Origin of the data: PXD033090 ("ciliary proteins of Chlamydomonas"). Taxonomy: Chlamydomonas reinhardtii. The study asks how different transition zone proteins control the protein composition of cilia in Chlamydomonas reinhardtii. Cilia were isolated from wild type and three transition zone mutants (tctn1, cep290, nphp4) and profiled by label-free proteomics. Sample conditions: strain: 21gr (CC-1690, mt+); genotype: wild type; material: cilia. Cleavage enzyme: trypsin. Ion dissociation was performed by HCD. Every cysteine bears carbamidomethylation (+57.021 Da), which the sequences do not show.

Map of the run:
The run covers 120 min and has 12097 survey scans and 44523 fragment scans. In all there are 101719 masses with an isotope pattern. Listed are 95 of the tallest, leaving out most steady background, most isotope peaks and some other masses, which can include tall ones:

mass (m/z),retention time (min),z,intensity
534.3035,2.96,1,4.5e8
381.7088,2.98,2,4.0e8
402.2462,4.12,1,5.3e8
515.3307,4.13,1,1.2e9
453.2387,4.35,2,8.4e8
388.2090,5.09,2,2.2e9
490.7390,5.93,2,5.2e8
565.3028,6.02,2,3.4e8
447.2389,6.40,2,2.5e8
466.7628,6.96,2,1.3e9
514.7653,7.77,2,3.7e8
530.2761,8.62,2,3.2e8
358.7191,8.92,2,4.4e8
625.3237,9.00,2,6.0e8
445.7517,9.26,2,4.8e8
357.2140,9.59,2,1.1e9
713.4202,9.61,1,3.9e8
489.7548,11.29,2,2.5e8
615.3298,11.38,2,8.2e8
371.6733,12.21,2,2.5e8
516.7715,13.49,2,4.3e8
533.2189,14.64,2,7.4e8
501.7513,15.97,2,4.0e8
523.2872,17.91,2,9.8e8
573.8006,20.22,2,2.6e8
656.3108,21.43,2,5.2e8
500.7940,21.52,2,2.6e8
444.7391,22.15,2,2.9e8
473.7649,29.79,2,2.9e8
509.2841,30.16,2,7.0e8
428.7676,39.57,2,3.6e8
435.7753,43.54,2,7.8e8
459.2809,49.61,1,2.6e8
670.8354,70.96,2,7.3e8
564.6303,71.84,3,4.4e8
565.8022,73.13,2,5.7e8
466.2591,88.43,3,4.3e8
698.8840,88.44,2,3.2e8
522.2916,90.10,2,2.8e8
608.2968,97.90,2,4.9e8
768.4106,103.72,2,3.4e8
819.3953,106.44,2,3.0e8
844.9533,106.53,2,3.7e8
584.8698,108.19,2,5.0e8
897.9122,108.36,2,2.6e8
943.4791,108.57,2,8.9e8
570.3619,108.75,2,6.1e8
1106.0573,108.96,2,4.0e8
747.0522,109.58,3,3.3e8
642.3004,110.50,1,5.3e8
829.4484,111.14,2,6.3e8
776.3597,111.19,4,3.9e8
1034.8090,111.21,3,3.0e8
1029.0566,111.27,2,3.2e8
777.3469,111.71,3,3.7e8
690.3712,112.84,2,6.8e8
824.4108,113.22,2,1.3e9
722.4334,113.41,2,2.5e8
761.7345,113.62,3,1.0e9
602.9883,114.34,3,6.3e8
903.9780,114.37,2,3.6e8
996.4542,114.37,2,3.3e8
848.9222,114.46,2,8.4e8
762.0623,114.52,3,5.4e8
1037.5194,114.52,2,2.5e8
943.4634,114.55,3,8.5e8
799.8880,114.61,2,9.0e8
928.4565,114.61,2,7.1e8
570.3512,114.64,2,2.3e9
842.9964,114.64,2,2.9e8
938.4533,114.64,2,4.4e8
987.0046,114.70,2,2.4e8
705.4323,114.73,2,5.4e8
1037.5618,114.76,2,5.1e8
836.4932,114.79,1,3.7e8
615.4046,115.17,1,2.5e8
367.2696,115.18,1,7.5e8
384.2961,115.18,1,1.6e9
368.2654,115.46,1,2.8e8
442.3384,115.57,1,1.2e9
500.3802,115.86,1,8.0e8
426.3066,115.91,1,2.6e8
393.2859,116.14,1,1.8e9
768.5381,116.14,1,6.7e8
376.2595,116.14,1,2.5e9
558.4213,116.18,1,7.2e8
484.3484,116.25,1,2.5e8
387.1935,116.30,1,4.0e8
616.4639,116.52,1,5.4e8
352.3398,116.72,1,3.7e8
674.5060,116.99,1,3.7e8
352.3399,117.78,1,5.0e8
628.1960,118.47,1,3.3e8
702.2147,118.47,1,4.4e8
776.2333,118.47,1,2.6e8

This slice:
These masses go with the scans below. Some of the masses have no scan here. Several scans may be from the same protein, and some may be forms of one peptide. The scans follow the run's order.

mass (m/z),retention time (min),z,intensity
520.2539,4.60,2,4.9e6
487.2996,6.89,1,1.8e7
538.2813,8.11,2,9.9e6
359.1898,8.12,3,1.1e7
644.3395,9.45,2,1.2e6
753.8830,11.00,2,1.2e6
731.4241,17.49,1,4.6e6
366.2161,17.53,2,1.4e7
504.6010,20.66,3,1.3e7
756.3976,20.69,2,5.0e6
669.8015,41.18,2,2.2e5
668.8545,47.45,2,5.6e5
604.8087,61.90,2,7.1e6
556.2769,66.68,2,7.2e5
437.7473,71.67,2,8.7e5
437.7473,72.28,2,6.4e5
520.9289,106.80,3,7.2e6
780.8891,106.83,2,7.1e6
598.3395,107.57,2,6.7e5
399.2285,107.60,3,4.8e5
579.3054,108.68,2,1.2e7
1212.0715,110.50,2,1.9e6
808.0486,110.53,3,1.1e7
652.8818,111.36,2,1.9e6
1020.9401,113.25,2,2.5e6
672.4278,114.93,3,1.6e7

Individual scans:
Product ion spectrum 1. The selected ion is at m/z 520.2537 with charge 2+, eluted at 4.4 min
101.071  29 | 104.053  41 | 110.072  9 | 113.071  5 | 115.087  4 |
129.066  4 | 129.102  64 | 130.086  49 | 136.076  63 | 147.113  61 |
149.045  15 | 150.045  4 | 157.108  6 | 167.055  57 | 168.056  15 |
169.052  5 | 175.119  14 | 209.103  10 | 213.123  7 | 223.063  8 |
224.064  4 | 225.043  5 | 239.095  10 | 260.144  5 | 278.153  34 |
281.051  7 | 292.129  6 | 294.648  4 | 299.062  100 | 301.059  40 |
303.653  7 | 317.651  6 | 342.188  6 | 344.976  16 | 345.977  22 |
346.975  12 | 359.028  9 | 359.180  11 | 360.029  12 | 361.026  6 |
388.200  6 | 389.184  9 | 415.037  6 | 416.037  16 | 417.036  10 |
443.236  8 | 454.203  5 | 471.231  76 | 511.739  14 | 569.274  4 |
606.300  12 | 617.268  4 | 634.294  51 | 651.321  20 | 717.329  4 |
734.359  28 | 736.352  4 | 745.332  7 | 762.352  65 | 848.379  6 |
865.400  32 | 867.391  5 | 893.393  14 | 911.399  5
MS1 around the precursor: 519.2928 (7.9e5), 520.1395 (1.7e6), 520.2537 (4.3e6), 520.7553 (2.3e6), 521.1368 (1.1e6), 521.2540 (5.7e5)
Interpretation: RANEYQMK
P(correct): 0.99
From: Meiosis-specific nuclear structural protein 1 (CHLRE_17g737100v5, A0A2K3CRG7)
Labelled peaks: 101.071 (imm Q) | 104.053 (imm M) | 129.102 (y1-H2O) | 130.086 (y1-NH3) | 136.076 (imm Y) | 147.113 (y1) | 260.144 (y2-H2O) | 278.153 (y2) | 292.129 (internal-YQ) | 317.651 (b5^2) | 342.188 (b3) | 388.200 (y3-H2O) | 389.184 (y3-NH3) | 443.236 (a4) | 454.203 (b4-NH3) | 471.231 (b4) | 511.739 (precursor-NH3^2) | 569.274 (y4) | 606.300 (a5) | 617.268 (b5-NH3) | 634.294 (b5) | 734.359 (a6) | 745.332 (b6-NH3) | 762.352 (b6) | 865.400 (a7) | 893.393 (b7)

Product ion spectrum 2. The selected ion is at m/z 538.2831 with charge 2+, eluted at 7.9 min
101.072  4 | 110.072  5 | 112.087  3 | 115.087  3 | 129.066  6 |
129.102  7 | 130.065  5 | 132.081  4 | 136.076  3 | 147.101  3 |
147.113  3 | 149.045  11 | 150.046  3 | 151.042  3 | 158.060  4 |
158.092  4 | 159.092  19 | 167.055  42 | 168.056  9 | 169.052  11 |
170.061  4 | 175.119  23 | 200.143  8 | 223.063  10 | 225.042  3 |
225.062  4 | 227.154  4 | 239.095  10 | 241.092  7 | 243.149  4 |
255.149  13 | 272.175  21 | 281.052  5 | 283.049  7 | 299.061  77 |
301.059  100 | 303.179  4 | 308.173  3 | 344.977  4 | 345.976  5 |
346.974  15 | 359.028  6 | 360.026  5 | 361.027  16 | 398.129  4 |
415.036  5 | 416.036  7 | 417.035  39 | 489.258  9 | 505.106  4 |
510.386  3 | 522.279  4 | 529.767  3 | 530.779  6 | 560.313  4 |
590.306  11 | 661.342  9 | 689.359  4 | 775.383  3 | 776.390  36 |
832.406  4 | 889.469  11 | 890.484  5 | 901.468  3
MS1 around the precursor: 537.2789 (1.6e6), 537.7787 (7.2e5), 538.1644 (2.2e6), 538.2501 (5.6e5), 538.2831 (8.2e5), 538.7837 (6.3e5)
Interpretation: WLSEEQKR
P(correct): 0.99
From: Uncharacterized protein (CHLRE_12g495550v5, A8JDM3)
Labelled peaks: 101.072 (imm Q) | 112.087 (imm R-NH3) | 158.092 (y1-NH3) | 159.092 (imm W) | 175.119 (y1) | 272.175 (a2) | 529.767 (precursor-NH3^2) | 560.313 (y4) | 689.359 (y5) | 776.390 (y6) | 889.469 (y7)

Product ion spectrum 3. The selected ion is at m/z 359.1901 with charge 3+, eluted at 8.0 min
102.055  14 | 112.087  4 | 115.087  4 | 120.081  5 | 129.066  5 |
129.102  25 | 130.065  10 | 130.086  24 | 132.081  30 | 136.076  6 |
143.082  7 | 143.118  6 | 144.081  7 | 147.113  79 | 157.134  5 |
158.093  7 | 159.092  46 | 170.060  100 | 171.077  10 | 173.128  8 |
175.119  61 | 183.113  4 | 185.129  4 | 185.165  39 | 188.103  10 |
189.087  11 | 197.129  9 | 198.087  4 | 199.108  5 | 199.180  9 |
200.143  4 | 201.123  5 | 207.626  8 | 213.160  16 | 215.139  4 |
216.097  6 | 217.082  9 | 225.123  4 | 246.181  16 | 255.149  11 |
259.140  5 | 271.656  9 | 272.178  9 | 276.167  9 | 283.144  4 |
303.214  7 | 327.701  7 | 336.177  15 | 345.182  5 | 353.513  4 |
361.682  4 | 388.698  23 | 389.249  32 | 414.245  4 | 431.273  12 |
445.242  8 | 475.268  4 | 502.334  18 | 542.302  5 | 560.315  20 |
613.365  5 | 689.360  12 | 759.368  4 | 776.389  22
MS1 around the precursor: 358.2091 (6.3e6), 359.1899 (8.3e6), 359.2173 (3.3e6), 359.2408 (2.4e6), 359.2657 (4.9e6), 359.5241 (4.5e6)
The same neutral mass as scan 2, at another charge and at about the same time. The peaks in common include scan 2's y1, y4, y5 and y6.
Interpretation: WLSEEQKR
P(correct): 0.99
From: Uncharacterized protein (CHLRE_12g495550v5, A8JDM3)
Labelled peaks: 102.055 (imm E) | 112.087 (imm R-NH3) | 158.093 (y1-NH3) | 159.092 (imm W) | 175.119 (y1) | 207.626 (y3-NH3^2) | 271.656 (y4-H2O^2) | 272.178 (a2) | 303.214 (y2) | 336.177 (y5-H2O^2) | 345.182 (y5^2) | 353.513 (precursor-NH3^3) | 388.698 (y6^2) | 414.245 (y3-NH3) | 431.273 (y3) | 445.242 (y7^2) | 542.302 (y4-H2O) | 560.315 (y4) | 689.360 (y5) | 759.368 (y6-NH3) | 776.389 (y6)

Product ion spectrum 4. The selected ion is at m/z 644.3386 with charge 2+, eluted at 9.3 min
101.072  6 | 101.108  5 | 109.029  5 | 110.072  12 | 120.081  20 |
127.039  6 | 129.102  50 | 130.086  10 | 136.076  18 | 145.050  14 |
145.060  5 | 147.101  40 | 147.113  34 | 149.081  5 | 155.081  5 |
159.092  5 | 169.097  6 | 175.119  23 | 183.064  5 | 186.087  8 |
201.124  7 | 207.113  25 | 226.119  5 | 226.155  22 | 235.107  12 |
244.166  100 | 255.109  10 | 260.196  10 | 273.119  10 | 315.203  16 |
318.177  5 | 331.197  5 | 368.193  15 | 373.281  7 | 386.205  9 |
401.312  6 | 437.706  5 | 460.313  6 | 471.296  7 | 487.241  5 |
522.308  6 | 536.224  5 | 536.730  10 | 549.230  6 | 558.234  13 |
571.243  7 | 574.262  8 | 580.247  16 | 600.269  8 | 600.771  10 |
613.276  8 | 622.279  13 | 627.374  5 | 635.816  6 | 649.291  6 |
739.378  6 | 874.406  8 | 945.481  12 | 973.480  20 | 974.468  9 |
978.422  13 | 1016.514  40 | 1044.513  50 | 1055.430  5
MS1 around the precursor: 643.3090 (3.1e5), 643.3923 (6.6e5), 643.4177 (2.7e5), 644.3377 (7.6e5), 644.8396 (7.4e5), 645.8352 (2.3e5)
Interpretation: unassigned

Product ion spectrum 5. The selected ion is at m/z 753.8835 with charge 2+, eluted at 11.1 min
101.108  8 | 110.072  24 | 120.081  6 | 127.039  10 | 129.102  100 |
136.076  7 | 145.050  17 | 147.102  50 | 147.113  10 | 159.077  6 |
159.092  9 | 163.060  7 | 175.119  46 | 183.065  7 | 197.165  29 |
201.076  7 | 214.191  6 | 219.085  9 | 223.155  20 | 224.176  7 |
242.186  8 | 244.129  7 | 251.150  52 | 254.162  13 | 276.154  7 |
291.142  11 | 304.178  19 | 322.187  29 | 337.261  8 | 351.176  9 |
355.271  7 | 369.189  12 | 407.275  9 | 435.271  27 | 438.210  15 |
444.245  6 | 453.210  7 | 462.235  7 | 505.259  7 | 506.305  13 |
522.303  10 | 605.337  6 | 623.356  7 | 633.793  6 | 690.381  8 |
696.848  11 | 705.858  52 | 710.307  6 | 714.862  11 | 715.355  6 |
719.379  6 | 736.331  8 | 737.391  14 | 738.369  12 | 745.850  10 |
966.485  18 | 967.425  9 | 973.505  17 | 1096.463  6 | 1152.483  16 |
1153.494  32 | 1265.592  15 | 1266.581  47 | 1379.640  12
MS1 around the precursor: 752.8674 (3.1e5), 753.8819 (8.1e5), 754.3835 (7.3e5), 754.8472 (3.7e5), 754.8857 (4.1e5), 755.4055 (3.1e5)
Interpretation: KIIGEQQQEYDR
P(correct): 0.90
From: Meiosis-specific nuclear structural protein 1 (CHLRE_17g737100v5, A0A2K3CRG7)
Labelled peaks: 101.108 (a1) | 136.076 (imm Y) | 175.119 (y1) | 214.191 (a2) | 224.176 (b2-H2O) | 242.186 (b2) | 337.261 (b3-H2O) | 355.271 (b3) | 453.210 (y3) | 710.307 (y5) | 1152.483 (y9)

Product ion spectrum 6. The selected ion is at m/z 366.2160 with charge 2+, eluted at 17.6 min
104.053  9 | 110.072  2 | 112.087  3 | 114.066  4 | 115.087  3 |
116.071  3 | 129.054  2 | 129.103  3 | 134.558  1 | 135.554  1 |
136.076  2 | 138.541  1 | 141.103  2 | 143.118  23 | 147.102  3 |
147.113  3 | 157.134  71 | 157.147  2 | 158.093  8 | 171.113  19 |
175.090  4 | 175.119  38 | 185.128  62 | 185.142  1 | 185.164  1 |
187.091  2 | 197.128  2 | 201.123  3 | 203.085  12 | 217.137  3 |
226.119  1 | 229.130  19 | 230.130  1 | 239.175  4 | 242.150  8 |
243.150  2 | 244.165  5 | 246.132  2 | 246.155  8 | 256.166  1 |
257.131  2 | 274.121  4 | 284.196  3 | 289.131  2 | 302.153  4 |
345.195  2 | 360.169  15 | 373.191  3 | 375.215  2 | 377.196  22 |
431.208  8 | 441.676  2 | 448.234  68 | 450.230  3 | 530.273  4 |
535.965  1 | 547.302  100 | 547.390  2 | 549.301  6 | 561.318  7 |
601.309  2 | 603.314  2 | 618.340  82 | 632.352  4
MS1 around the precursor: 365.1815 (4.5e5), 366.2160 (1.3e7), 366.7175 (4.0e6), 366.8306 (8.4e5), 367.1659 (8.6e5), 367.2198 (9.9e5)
Interpretation: IAVAMAR
P(correct): 0.99
From: Meiosis-specific nuclear structural protein 1 (CHLRE_17g737100v5, A0A2K3CRG7)
Labelled peaks: 104.053 (imm M) | 112.087 (imm R-NH3) | 143.118 (internal-AV-CO) | 157.134 (a2) | 158.093 (y1-NH3) | 171.113 (internal-AV) | 175.090 (internal-AM-CO) | 175.119 (y1) | 185.128 (b2) | 203.085 (internal-AM) | 229.130 (y2-NH3) | 242.150 (internal-AVA) | 246.155 (y2) | 274.121 (internal-AMA) | 284.196 (b3) | 302.153 (internal-VAM) | 360.169 (y3-NH3) | 373.191 (internal-AVAM) | 377.196 (y3) | 431.208 (y4-NH3) | 448.234 (y4) | 530.273 (y5-NH3) | 547.302 (y5) | 601.309 (y6-NH3) | 618.340 (y6)

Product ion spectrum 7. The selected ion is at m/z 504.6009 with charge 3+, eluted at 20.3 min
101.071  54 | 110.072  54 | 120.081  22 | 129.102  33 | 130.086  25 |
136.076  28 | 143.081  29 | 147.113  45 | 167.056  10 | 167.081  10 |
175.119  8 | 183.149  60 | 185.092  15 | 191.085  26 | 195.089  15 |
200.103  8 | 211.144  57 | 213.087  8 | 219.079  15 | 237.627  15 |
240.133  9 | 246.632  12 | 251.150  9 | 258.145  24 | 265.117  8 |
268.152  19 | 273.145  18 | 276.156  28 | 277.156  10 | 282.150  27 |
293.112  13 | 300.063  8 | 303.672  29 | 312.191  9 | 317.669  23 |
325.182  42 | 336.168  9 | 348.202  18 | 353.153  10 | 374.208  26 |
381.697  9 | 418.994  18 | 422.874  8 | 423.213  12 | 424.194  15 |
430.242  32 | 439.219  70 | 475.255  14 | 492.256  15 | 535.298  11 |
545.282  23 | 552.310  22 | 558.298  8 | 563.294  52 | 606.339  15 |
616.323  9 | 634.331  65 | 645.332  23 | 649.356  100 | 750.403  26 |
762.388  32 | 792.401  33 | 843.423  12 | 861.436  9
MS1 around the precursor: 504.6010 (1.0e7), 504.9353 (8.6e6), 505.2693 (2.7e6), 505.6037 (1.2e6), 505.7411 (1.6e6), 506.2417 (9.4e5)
Interpretation: PLHGSAAQTPLYEK
P(correct): 0.99
From: Uncharacterized protein (CHLRE_12g495550v5, A8JDM3)
Labelled peaks: 101.071 (imm Q) | 110.072 (imm H) | 129.102 (y1-H2O) | 130.086 (y1-NH3) | 136.076 (imm Y) | 143.081 (internal-AA) | 147.113 (y1) | 183.149 (a2) | 195.089 (internal-HG) | 200.103 (internal-AQ) | 211.144 (b2) | 237.627 (b5-H2O^2) | 246.632 (b5^2) | 251.150 (internal-LH) | 258.145 (y2-H2O) | 265.117 (internal-YE-CO) | 273.145 (b6-H2O^2) | 276.156 (y2) | 277.156 (internal-LY) | 282.150 (b6^2) | 293.112 (internal-YE) | 312.191 (internal-TPL) | 317.669 (b7^2) | 325.182 (y5^2) | 348.202 (b3) | 374.208 (internal-PLY) | 381.697 (b8^2) | 423.213 (b9-H2O^2) | 439.219 (y3) | 475.255 (y8^2) | 492.256 (b5) | 535.298 (a6) | 545.282 (b6-H2O) | 563.294 (b6) | 606.339 (a7) | 616.323 (b7-H2O) | 634.331 (b7) | 649.356 (y5) | 750.403 (y6) | 762.388 (b8) | 861.436 (y7-NH3)

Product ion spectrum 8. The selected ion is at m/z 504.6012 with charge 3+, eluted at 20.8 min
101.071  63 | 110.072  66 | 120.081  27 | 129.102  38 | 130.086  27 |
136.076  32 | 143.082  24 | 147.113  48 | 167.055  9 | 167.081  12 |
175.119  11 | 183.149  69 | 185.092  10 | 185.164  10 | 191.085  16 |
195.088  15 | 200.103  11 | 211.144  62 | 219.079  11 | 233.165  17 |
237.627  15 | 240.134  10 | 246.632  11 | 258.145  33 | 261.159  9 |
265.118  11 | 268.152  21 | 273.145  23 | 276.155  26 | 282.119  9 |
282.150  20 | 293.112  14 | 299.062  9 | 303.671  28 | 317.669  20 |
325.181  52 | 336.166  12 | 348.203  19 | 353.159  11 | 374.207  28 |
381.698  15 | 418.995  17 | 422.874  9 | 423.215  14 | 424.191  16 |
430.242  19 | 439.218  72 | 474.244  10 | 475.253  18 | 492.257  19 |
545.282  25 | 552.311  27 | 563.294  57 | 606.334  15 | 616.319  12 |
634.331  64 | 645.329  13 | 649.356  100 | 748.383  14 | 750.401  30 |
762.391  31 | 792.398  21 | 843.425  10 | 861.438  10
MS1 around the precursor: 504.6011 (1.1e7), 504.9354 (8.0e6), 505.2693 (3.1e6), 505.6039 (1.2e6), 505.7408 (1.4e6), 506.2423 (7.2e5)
Same precursor as scan 7. Shared peaks include scan 7's b8^2, y1, y2, y3, y5, y5^2, y6 and y8^2.
Interpretation: PLHGSAAQTPLYEK
P(correct): 0.99
From: Uncharacterized protein (CHLRE_12g495550v5, A8JDM3)
Labelled peaks: 101.071 (imm Q) | 110.072 (imm H) | 129.102 (y1-H2O) | 130.086 (y1-NH3) | 136.076 (imm Y) | 143.082 (internal-AA) | 147.113 (y1) | 183.149 (a2) | 195.088 (internal-HG) | 200.103 (internal-AQ) | 211.144 (b2) | 237.627 (b5-H2O^2) | 246.632 (b5^2) | 258.145 (y2-H2O) | 265.118 (internal-YE-CO) | 273.145 (b6-H2O^2) | 276.155 (y2) | 282.119 (internal-HGS) | 282.150 (b6^2) | 293.112 (internal-YE) | 317.669 (b7^2) | 325.181 (y5^2) | 348.203 (b3) | 353.159 (internal-HGSA) | 374.207 (internal-PLY) | 381.698 (b8^2) | 423.215 (b9-H2O^2) | 439.218 (y3) | 474.244 (b5-H2O) | 475.253 (y8^2) | 492.257 (b5) | 545.282 (b6-H2O) | 563.294 (b6) | 606.334 (a7) | 616.319 (b7-H2O) | 634.331 (b7) | 649.356 (y5) | 750.401 (y6) | 762.391 (b8) | 861.438 (y7-NH3)

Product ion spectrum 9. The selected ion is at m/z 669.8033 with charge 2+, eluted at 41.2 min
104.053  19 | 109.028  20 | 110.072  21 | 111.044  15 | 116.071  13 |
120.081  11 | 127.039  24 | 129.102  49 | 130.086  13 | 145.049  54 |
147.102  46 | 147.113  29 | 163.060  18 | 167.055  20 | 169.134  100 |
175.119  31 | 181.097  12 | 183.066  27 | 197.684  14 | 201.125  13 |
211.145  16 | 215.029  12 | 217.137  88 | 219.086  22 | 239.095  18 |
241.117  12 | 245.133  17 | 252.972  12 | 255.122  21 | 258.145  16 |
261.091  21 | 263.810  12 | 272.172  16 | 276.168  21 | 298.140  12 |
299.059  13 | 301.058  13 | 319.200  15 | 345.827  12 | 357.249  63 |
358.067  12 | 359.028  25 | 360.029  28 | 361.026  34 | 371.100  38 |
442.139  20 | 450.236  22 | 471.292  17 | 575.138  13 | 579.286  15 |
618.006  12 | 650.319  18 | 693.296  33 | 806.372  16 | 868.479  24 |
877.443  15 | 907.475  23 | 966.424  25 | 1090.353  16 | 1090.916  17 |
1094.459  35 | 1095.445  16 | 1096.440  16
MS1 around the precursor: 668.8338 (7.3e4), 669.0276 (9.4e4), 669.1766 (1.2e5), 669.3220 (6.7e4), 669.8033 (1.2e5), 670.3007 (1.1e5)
Interpretation: IMEEDAAEMATK
P(correct): 0.99
From: Meiosis-specific nuclear structural protein 1 (CHLRE_17g737100v5, A0A2K3CRG7)
Labelled peaks: 104.053 (imm M) | 129.102 (y1-H2O) | 130.086 (y1-NH3) | 147.113 (y1) | 217.137 (a2) | 245.133 (b2) | 319.200 (y3) | 450.236 (y4) | 579.286 (y5) | 650.319 (y6) | 1094.459 (y10)

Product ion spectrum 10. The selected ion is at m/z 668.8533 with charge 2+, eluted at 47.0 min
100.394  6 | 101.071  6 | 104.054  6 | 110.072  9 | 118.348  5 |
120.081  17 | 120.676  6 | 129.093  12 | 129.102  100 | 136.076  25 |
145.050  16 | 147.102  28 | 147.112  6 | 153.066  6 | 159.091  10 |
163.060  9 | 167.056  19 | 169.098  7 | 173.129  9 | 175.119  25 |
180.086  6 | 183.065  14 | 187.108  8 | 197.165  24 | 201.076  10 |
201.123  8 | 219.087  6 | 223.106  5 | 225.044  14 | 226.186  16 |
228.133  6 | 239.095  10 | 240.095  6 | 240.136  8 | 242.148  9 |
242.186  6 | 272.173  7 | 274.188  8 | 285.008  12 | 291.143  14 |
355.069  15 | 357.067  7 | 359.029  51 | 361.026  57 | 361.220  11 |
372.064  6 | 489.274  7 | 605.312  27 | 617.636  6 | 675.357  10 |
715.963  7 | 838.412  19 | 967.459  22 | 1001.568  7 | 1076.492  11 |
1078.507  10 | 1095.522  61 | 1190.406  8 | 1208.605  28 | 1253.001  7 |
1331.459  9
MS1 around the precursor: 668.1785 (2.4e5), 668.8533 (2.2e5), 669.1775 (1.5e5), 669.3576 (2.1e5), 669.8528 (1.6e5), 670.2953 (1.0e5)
Interpretation: KIQEYWQSVR
P(correct): 0.99
From: Meiosis-specific nuclear structural protein 1 (CHLRE_17g737100v5, A0A2K3CRG7)
Labelled peaks: 101.071 (imm Q) | 136.076 (imm Y) | 159.091 (imm W) | 175.119 (y1) | 242.186 (b2) | 274.188 (y2) | 361.220 (y3) | 489.274 (y4) | 675.357 (y5) | 838.412 (y6) | 967.459 (y7) | 1078.507 (y8-NH3) | 1095.522 (y8) | 1208.605 (y9)

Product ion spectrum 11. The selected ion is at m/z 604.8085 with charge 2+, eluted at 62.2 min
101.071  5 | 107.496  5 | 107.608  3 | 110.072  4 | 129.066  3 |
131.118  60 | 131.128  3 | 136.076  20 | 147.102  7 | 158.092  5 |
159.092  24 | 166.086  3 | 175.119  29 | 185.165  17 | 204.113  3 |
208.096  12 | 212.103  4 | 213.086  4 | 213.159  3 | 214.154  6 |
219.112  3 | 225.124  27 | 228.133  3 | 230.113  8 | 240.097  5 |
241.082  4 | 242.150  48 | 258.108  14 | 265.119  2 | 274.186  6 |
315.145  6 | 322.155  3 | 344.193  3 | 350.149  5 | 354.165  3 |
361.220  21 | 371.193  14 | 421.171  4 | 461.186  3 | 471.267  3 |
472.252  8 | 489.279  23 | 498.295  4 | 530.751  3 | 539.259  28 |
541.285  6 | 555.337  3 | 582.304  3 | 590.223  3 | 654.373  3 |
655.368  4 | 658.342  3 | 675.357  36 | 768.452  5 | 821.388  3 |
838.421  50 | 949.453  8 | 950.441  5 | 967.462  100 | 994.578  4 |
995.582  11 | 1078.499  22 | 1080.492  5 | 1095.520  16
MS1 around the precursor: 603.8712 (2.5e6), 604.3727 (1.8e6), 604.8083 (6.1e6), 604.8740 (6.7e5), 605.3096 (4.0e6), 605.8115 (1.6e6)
Against scan 10, this peptide measures about 128.09 Da lighter. Shared peaks include scan 10's y1, y2, y3, y4, y5, y6, y7 and y8.
Interpretation: IQEYWQSVR
P(correct): 0.99
From: Meiosis-specific nuclear structural protein 1 (CHLRE_17g737100v5, A0A2K3CRG7)
Labelled peaks: 101.071 (imm Q) | 136.076 (imm Y) | 158.092 (y1-NH3) | 159.092 (imm W) | 175.119 (y1) | 214.154 (a2) | 225.124 (b2-NH3) | 230.113 (internal-QE-CO) | 240.097 (internal-QE-H2O) | 242.150 (b2) | 258.108 (internal-QE) | 274.186 (y2) | 315.145 (internal-WQ) | 322.155 (internal-YW-CO) | 344.193 (y3-NH3) | 350.149 (internal-YW) | 354.165 (b3-NH3) | 361.220 (y3) | 371.193 (b3) | 421.171 (internal-QEY) | 471.267 (y4-H2O) | 472.252 (y4-NH3) | 489.279 (y4) | 539.259 (y8-H2O^2) | 675.357 (y5) | 821.388 (y6-NH3) | 838.421 (y6) | 949.453 (y7-H2O) | 950.441 (y7-NH3) | 967.462 (y7) | 1078.499 (y8-NH3) | 1095.520 (y8)

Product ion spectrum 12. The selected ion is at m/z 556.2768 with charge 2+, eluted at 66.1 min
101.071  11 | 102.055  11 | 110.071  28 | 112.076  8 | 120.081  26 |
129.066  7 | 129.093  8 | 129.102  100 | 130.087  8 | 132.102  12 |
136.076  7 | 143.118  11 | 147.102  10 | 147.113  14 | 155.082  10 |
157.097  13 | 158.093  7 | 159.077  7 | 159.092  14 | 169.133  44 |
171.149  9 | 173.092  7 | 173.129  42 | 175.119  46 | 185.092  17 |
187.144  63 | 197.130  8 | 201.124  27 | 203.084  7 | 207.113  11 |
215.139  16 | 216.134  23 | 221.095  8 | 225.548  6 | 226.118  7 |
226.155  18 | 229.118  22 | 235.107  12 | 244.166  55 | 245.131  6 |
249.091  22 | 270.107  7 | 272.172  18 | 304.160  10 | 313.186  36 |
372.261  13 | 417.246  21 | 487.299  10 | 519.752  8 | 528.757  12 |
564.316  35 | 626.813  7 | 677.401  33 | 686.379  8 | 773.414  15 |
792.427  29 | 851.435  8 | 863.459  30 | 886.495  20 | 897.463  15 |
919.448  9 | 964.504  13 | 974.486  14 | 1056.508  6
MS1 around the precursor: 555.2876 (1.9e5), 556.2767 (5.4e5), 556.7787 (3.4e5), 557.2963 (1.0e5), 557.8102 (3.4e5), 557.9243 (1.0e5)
Interpretation: M(+15.99)TADLFIER
P(correct): 0.99
From: Uncharacterized protein (CHLRE_12g495550v5, A8JDM3)
Labelled peaks: 102.055 (imm E) | 120.081 (imm F) | 158.093 (y1-NH3) | 175.119 (y1) | 185.092 (b2-CH4SO) | 221.095 (a2) | 249.091 (b2) | 304.160 (y2) | 417.246 (y3) | 564.316 (y4) | 677.401 (y5) | 792.427 (y6) | 863.459 (y7) | 964.504 (y8)

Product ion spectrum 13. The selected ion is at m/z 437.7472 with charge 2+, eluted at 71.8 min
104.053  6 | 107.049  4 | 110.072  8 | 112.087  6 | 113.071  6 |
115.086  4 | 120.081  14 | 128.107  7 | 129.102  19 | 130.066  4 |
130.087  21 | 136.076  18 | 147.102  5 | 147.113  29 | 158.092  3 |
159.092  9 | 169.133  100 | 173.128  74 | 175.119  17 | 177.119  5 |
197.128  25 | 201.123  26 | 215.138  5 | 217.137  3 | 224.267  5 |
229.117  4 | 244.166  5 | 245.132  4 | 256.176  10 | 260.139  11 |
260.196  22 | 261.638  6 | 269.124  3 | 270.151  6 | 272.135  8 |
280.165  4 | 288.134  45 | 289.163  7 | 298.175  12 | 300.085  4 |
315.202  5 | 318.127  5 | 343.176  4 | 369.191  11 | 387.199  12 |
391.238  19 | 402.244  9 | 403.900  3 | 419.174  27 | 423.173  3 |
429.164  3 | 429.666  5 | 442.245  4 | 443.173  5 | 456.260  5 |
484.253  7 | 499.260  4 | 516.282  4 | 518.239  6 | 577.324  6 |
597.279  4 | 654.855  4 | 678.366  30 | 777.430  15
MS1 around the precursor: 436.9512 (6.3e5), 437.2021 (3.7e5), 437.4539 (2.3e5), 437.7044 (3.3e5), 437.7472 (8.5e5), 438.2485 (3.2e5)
Interpretation: PVTWMIK
P(correct): 0.99
From: Uncharacterized protein (CHLRE_12g495550v5, A8JDM3)
Labelled peaks: 104.053 (imm M) | 129.102 (y1-H2O) | 130.087 (y1-NH3) | 147.113 (y1) | 159.092 (imm W) | 169.133 (a2) | 173.128 (internal-VT-CO) | 197.128 (b2) | 201.123 (internal-VT) | 217.137 (internal-MI-CO) | 245.132 (internal-MI) | 260.139 (internal-TW-CO) | 260.196 (y2) | 280.165 (b3-H2O) | 288.134 (internal-TW) | 289.163 (y4^2) | 298.175 (b3) | 318.127 (internal-WM) | 369.191 (internal-VTW-H2O) | 387.199 (internal-VTW) | 391.238 (y3) | 419.174 (internal-TWM) | 456.260 (a4) | 484.253 (b4) | 518.239 (internal-VTWM) | 577.324 (y4) | 597.279 (b5-H2O) | 678.366 (y5) | 777.430 (y6)

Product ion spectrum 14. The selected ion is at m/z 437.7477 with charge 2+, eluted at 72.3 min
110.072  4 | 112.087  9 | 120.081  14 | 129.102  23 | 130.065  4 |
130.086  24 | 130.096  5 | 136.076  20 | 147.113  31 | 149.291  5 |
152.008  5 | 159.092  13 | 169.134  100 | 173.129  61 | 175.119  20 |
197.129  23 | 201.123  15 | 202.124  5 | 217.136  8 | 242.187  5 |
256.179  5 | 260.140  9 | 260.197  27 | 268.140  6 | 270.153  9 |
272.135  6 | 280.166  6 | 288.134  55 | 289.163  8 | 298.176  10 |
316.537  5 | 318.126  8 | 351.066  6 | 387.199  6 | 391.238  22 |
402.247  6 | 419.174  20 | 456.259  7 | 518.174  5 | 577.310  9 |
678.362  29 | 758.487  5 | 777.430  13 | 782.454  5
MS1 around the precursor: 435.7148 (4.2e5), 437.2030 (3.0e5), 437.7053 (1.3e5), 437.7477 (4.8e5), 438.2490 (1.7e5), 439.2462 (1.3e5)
Same precursor as scan 13. Shared peaks include scan 13's b3, y1, y2, y3, y4, y4^2, y5 and y6.
Interpretation: PVTWMIK
P(correct): 0.99
From: Uncharacterized protein (CHLRE_12g495550v5, A8JDM3)
Labelled peaks: 129.102 (y1-H2O) | 130.086 (y1-NH3) | 147.113 (y1) | 159.092 (imm W) | 169.134 (a2) | 173.129 (internal-VT-CO) | 197.129 (b2) | 201.123 (internal-VT) | 202.124 (internal-VT 13C) | 242.187 (y2-H2O) | 260.140 (internal-TW-CO) | 260.197 (y2) | 280.166 (b3-H2O) | 288.134 (internal-TW) | 289.163 (y4^2) | 298.176 (b3) | 318.126 (internal-WM) | 391.238 (y3) | 419.174 (internal-TWM) | 577.310 (y4) | 678.362 (y5) | 777.430 (y6)

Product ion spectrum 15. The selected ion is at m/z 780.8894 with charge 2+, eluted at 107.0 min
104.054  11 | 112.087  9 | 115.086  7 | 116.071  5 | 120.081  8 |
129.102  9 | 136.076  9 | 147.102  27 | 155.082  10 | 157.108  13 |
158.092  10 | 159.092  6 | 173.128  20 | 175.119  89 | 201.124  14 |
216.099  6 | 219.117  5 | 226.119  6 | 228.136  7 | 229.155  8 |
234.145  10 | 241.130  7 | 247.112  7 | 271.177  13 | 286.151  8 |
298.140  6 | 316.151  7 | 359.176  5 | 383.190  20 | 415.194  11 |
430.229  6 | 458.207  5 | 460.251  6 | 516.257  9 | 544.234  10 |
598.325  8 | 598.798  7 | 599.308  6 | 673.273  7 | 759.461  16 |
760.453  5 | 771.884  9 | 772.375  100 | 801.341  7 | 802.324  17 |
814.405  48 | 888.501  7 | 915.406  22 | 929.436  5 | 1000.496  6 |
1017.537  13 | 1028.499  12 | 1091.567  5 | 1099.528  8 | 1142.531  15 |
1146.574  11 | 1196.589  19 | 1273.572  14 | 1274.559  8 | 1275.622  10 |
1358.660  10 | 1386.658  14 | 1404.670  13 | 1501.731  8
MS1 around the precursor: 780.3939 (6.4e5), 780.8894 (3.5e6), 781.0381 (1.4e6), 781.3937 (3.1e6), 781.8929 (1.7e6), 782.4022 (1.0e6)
Interpretation: REEEEELINMLR
P(correct): 0.99
From: Meiosis-specific nuclear structural protein 1 (CHLRE_17g737100v5, A0A2K3CRG7)
Labelled peaks: 104.054 (imm M) | 112.087 (imm R-NH3) | 157.108 (y1-H2O) | 158.092 (y1-NH3) | 175.119 (y1) | 228.136 (internal-IN) | 271.177 (y2-NH3) | 286.151 (b2) | 359.176 (internal-INM) | 415.194 (b3) | 458.207 (b7^2) | 516.257 (y4-NH3) | 544.234 (b4) | 673.273 (b5) | 759.461 (y6) | 771.884 (precursor-H2O^2) | 772.375 (precursor-NH3^2) | 802.324 (b6) | 888.501 (y7) | 915.406 (b7) | 1000.496 (a8) | 1017.537 (y8) | 1028.499 (b8) | 1142.531 (b9) | 1146.574 (y9) | 1273.572 (b10) | 1275.622 (y10) | 1358.660 (a11) | 1386.658 (b11) | 1404.670 (y11)

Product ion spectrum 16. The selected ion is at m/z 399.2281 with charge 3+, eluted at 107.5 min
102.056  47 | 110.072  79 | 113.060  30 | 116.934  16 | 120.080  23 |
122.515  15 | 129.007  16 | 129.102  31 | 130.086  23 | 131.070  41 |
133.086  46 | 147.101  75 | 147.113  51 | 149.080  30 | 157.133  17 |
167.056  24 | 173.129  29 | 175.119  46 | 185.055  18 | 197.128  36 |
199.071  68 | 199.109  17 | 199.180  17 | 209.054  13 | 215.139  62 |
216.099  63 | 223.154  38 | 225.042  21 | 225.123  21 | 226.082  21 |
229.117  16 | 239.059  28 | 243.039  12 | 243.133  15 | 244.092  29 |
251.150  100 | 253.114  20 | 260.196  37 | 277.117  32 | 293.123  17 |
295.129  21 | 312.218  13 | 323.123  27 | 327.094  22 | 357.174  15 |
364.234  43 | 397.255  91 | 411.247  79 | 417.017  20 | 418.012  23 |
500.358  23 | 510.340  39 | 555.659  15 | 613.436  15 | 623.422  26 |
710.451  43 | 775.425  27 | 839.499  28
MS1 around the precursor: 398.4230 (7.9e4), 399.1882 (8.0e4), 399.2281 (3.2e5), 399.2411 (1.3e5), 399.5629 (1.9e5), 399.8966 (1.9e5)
Interpretation: NEIESLLHIK
P(correct): 0.99
From: RING-type E3 ubiquitin transferase (CHLRE_03g173900v5, A8IE95)
Labelled peaks: 102.056 (imm E) | 110.072 (imm H) | 129.102 (y1-H2O) | 130.086 (y1-NH3) | 147.113 (y1) | 216.099 (a2) | 226.082 (b2-H2O) | 244.092 (b2) | 260.196 (y2) | 312.218 (y5^2) | 357.174 (b3) | 364.234 (internal-LLH) | 397.255 (y3) | 411.247 (y7-H2O^2) | 510.340 (y4) | 623.422 (y5) | 710.451 (y6) | 839.499 (y7)

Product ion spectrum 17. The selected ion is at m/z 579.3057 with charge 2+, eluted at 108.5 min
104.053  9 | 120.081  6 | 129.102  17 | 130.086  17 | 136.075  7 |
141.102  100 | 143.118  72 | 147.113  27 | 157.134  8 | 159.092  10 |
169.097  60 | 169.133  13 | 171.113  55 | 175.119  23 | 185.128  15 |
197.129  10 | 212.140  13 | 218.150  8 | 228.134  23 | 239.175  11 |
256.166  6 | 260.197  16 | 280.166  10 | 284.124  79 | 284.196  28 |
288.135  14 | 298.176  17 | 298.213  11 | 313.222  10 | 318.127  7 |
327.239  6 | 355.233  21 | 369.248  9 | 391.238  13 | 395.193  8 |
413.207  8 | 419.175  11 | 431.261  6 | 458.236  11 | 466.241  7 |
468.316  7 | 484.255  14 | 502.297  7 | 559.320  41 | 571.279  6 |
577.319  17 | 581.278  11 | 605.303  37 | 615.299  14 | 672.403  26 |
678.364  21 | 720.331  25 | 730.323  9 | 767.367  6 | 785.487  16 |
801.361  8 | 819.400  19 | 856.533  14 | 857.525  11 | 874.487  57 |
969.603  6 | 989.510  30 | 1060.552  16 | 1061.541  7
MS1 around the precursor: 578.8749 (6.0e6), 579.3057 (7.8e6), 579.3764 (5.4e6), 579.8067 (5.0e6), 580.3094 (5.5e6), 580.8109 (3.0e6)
Against scan 14, the neutral mass is about 283.12 Da heavier. The peaks in common include scan 14's y1, y2, y3, y4 and y5. Shifted by that mass: scan 14's y6 to 1060.552 (y9 here).
Interpretation: PADPVTWMIK
P(correct): 0.99
From: Uncharacterized protein (CHLRE_12g495550v5, A8JDM3)
Labelled peaks: 104.053 (imm M) | 129.102 (y1-H2O) | 130.086 (y1-NH3) | 141.102 (a2) | 147.113 (y1) | 159.092 (imm W) | 169.097 (b2) | 260.197 (y2) | 280.166 (internal-PVT-H2O) | 284.124 (b3) | 298.176 (internal-PVT) | 391.238 (y3) | 419.175 (internal-TWM) | 484.255 (internal-PVTW) | 577.319 (y4) | 615.299 (internal-PVTWM) | 678.364 (y5) | 767.367 (b7) | 874.487 (y7) | 989.510 (y8) | 1060.552 (y9)

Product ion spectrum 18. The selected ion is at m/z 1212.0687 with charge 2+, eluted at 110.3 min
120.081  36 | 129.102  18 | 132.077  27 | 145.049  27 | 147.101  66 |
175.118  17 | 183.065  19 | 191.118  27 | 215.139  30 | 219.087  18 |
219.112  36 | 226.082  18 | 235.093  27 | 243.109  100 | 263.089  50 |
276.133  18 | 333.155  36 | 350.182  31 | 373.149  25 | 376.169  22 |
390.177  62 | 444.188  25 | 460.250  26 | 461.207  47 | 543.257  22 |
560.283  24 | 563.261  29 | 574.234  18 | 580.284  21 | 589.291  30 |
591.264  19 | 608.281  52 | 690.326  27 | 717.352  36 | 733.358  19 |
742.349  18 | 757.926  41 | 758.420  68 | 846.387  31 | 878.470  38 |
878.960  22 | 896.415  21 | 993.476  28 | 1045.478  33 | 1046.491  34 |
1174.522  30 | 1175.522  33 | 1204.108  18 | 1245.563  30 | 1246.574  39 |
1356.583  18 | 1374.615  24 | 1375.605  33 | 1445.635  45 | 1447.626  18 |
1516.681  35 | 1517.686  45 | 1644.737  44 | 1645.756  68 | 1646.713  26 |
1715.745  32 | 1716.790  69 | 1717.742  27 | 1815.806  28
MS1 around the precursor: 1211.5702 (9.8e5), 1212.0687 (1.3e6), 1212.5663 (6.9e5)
Interpretation: AFNQFVAGAAAEAEAQEQENQAK isolated at M+1
P(correct): 0.99
From: Meiosis-specific nuclear structural protein 1 (CHLRE_17g737100v5, A0A2K3CRG7)
Labelled peaks: 120.081 (imm F) | 129.102 (y1-H2O) | 191.118 (a2) | 219.112 (b2) | 333.155 (b3) | 390.177 (internal-FNQ) | 444.188 (b4-NH3) | 460.250 (y4) | 461.207 (b4) | 580.284 (a5) | 589.291 (y5) | 591.264 (b5-NH3) | 608.281 (b5) | 690.326 (b6-NH3) | 717.352 (y6) | 846.387 (y7) | 1045.478 (y9) | 1174.522 (y10) | 1175.522 (y10 13C) | 1245.563 (y11) | 1246.574 (y11 13C) | 1356.583 (y12-H2O) | 1374.615 (y12) | 1445.635 (y13) | 1516.681 (y14) | 1517.686 (y14 13C) | 1644.737 (y16) | 1815.806 (b18-H2O)

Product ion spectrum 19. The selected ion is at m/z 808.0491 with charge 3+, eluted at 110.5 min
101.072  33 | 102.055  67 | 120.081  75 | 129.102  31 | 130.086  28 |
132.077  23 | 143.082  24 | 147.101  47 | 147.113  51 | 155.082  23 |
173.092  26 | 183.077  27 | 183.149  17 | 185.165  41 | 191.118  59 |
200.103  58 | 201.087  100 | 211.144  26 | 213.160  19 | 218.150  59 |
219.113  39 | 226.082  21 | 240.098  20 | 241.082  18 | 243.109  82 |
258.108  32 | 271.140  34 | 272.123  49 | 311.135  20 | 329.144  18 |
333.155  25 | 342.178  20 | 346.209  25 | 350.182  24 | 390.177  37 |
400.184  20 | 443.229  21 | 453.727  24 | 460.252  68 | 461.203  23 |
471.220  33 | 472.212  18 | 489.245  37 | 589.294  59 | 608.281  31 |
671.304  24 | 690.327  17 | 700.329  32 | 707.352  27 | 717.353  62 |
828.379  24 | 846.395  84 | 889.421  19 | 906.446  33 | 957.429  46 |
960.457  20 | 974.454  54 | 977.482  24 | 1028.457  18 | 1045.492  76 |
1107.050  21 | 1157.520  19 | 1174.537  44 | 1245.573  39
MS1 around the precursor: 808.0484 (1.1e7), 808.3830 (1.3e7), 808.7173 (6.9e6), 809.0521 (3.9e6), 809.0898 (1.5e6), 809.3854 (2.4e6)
Interpretation: AFNQFVAGAAAEAEAQEQENQAK
P(correct): 0.99
From: Meiosis-specific nuclear structural protein 1 (CHLRE_17g737100v5, A0A2K3CRG7)
Labelled peaks: 101.072 (imm Q) | 102.055 (imm E) | 120.081 (imm F) | 129.102 (y1-H2O) | 130.086 (y1-NH3) | 143.082 (internal-AA) | 147.113 (y1) | 173.092 (internal-AE-CO) | 183.077 (internal-AE-H2O) | 191.118 (a2) | 200.103 (internal-AQ) | 201.087 (internal-AE) | 218.150 (y2) | 219.113 (b2) | 240.098 (internal-QE-H2O) | 243.109 (internal-NQ) | 258.108 (internal-QE) | 271.140 (internal-AGAA) | 272.123 (internal-AAE) | 311.135 (internal-EAQ-H2O) | 329.144 (internal-EAQ) | 333.155 (b3) | 346.209 (y3) | 390.177 (internal-FNQ) | 400.184 (internal-AEAQ) | 443.229 (y4-NH3) | 460.252 (y4) | 489.245 (internal-NQFV) | 589.294 (y5) | 608.281 (b5) | 690.327 (b6-NH3) | 700.329 (y6-NH3) | 707.352 (b6) | 717.353 (y6) | 828.379 (y7-H2O) | 846.395 (y7) | 889.421 (b9-NH3) | 906.446 (b9) | 957.429 (y8-NH3) | 960.457 (b10-NH3) | 974.454 (y8) | 977.482 (b10) | 1028.457 (y9-NH3) | 1045.492 (y9) | 1174.537 (y10) | 1245.573 (y11)

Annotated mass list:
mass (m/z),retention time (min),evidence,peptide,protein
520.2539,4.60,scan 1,RANEYQMK,Meiosis-specific nuclear structural protein 1 (A0A2K3CRG7)
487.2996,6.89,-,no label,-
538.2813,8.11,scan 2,WLSEEQKR,Uncharacterized protein (A8JDM3)
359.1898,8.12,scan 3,WLSEEQKR,Uncharacterized protein (A8JDM3)
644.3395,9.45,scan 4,no label,-
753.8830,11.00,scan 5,KIIGEQQQEYDR,Meiosis-specific nuclear structural protein 1 (A0A2K3CRG7)
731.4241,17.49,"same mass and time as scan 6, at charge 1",IAVAMAR,Meiosis-specific nuclear structural protein 1 (A0A2K3CRG7)
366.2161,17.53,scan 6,IAVAMAR,Meiosis-specific nuclear structural protein 1 (A0A2K3CRG7)
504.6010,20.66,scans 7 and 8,PLHGSAAQTPLYEK,Uncharacterized protein (A8JDM3)
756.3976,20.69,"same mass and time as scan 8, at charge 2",PLHGSAAQTPLYEK,Uncharacterized protein (A8JDM3)
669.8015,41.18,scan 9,IMEEDAAEMATK,Meiosis-specific nuclear structural protein 1 (A0A2K3CRG7)
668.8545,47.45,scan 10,KIQEYWQSVR,Meiosis-specific nuclear structural protein 1 (A0A2K3CRG7)
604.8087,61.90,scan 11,IQEYWQSVR,Meiosis-specific nuclear structural protein 1 (A0A2K3CRG7)
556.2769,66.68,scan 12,M(+15.99)TADLFIER,Uncharacterized protein (A8JDM3)
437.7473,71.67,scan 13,PVTWMIK,Uncharacterized protein (A8JDM3)
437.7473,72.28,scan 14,PVTWMIK,Uncharacterized protein (A8JDM3)
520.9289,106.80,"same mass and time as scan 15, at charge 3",REEEEELINMLR,Meiosis-specific nuclear structural protein 1 (A0A2K3CRG7)
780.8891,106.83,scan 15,REEEEELINMLR,Meiosis-specific nuclear structural protein 1 (A0A2K3CRG7)
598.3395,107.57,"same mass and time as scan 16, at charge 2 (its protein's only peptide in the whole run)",NEIESLLHIK,RING-type E3 ubiquitin transferase (A8IE95) (rests on one peptide)
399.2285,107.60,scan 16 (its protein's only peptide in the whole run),NEIESLLHIK,RING-type E3 ubiquitin transferase (A8IE95) (rests on one peptide)
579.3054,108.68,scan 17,PADPVTWMIK,Uncharacterized protein (A8JDM3)
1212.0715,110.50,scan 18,AFNQFVAGAAAEAEAQEQENQAK isolated at M+1,Meiosis-specific nuclear structural protein 1 (A0A2K3CRG7)
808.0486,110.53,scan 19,AFNQFVAGAAAEAEAQEQENQAK,Meiosis-specific nuclear structural protein 1 (A0A2K3CRG7)
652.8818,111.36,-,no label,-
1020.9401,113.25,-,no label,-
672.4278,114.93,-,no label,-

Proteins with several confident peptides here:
- Scans 1, 5, 6, 9, 10, 11, 15, 18 and 19: 8 peptides of Meiosis-specific nuclear structural protein 1 (CHLRE_17g737100v5, A0A2K3CRG7). These scans cover residues 104-110, 156-190, 234-245, 280-289, 324-335 and 363-370 of its 505 residues.
- Scans 2, 3, 7, 8, 12, 13, 14 and 17: 5 peptides of Uncharacterized protein (CHLRE_12g495550v5, A8JDM3). These scans cover residues 10-23 and 40-66 of its 70 residues.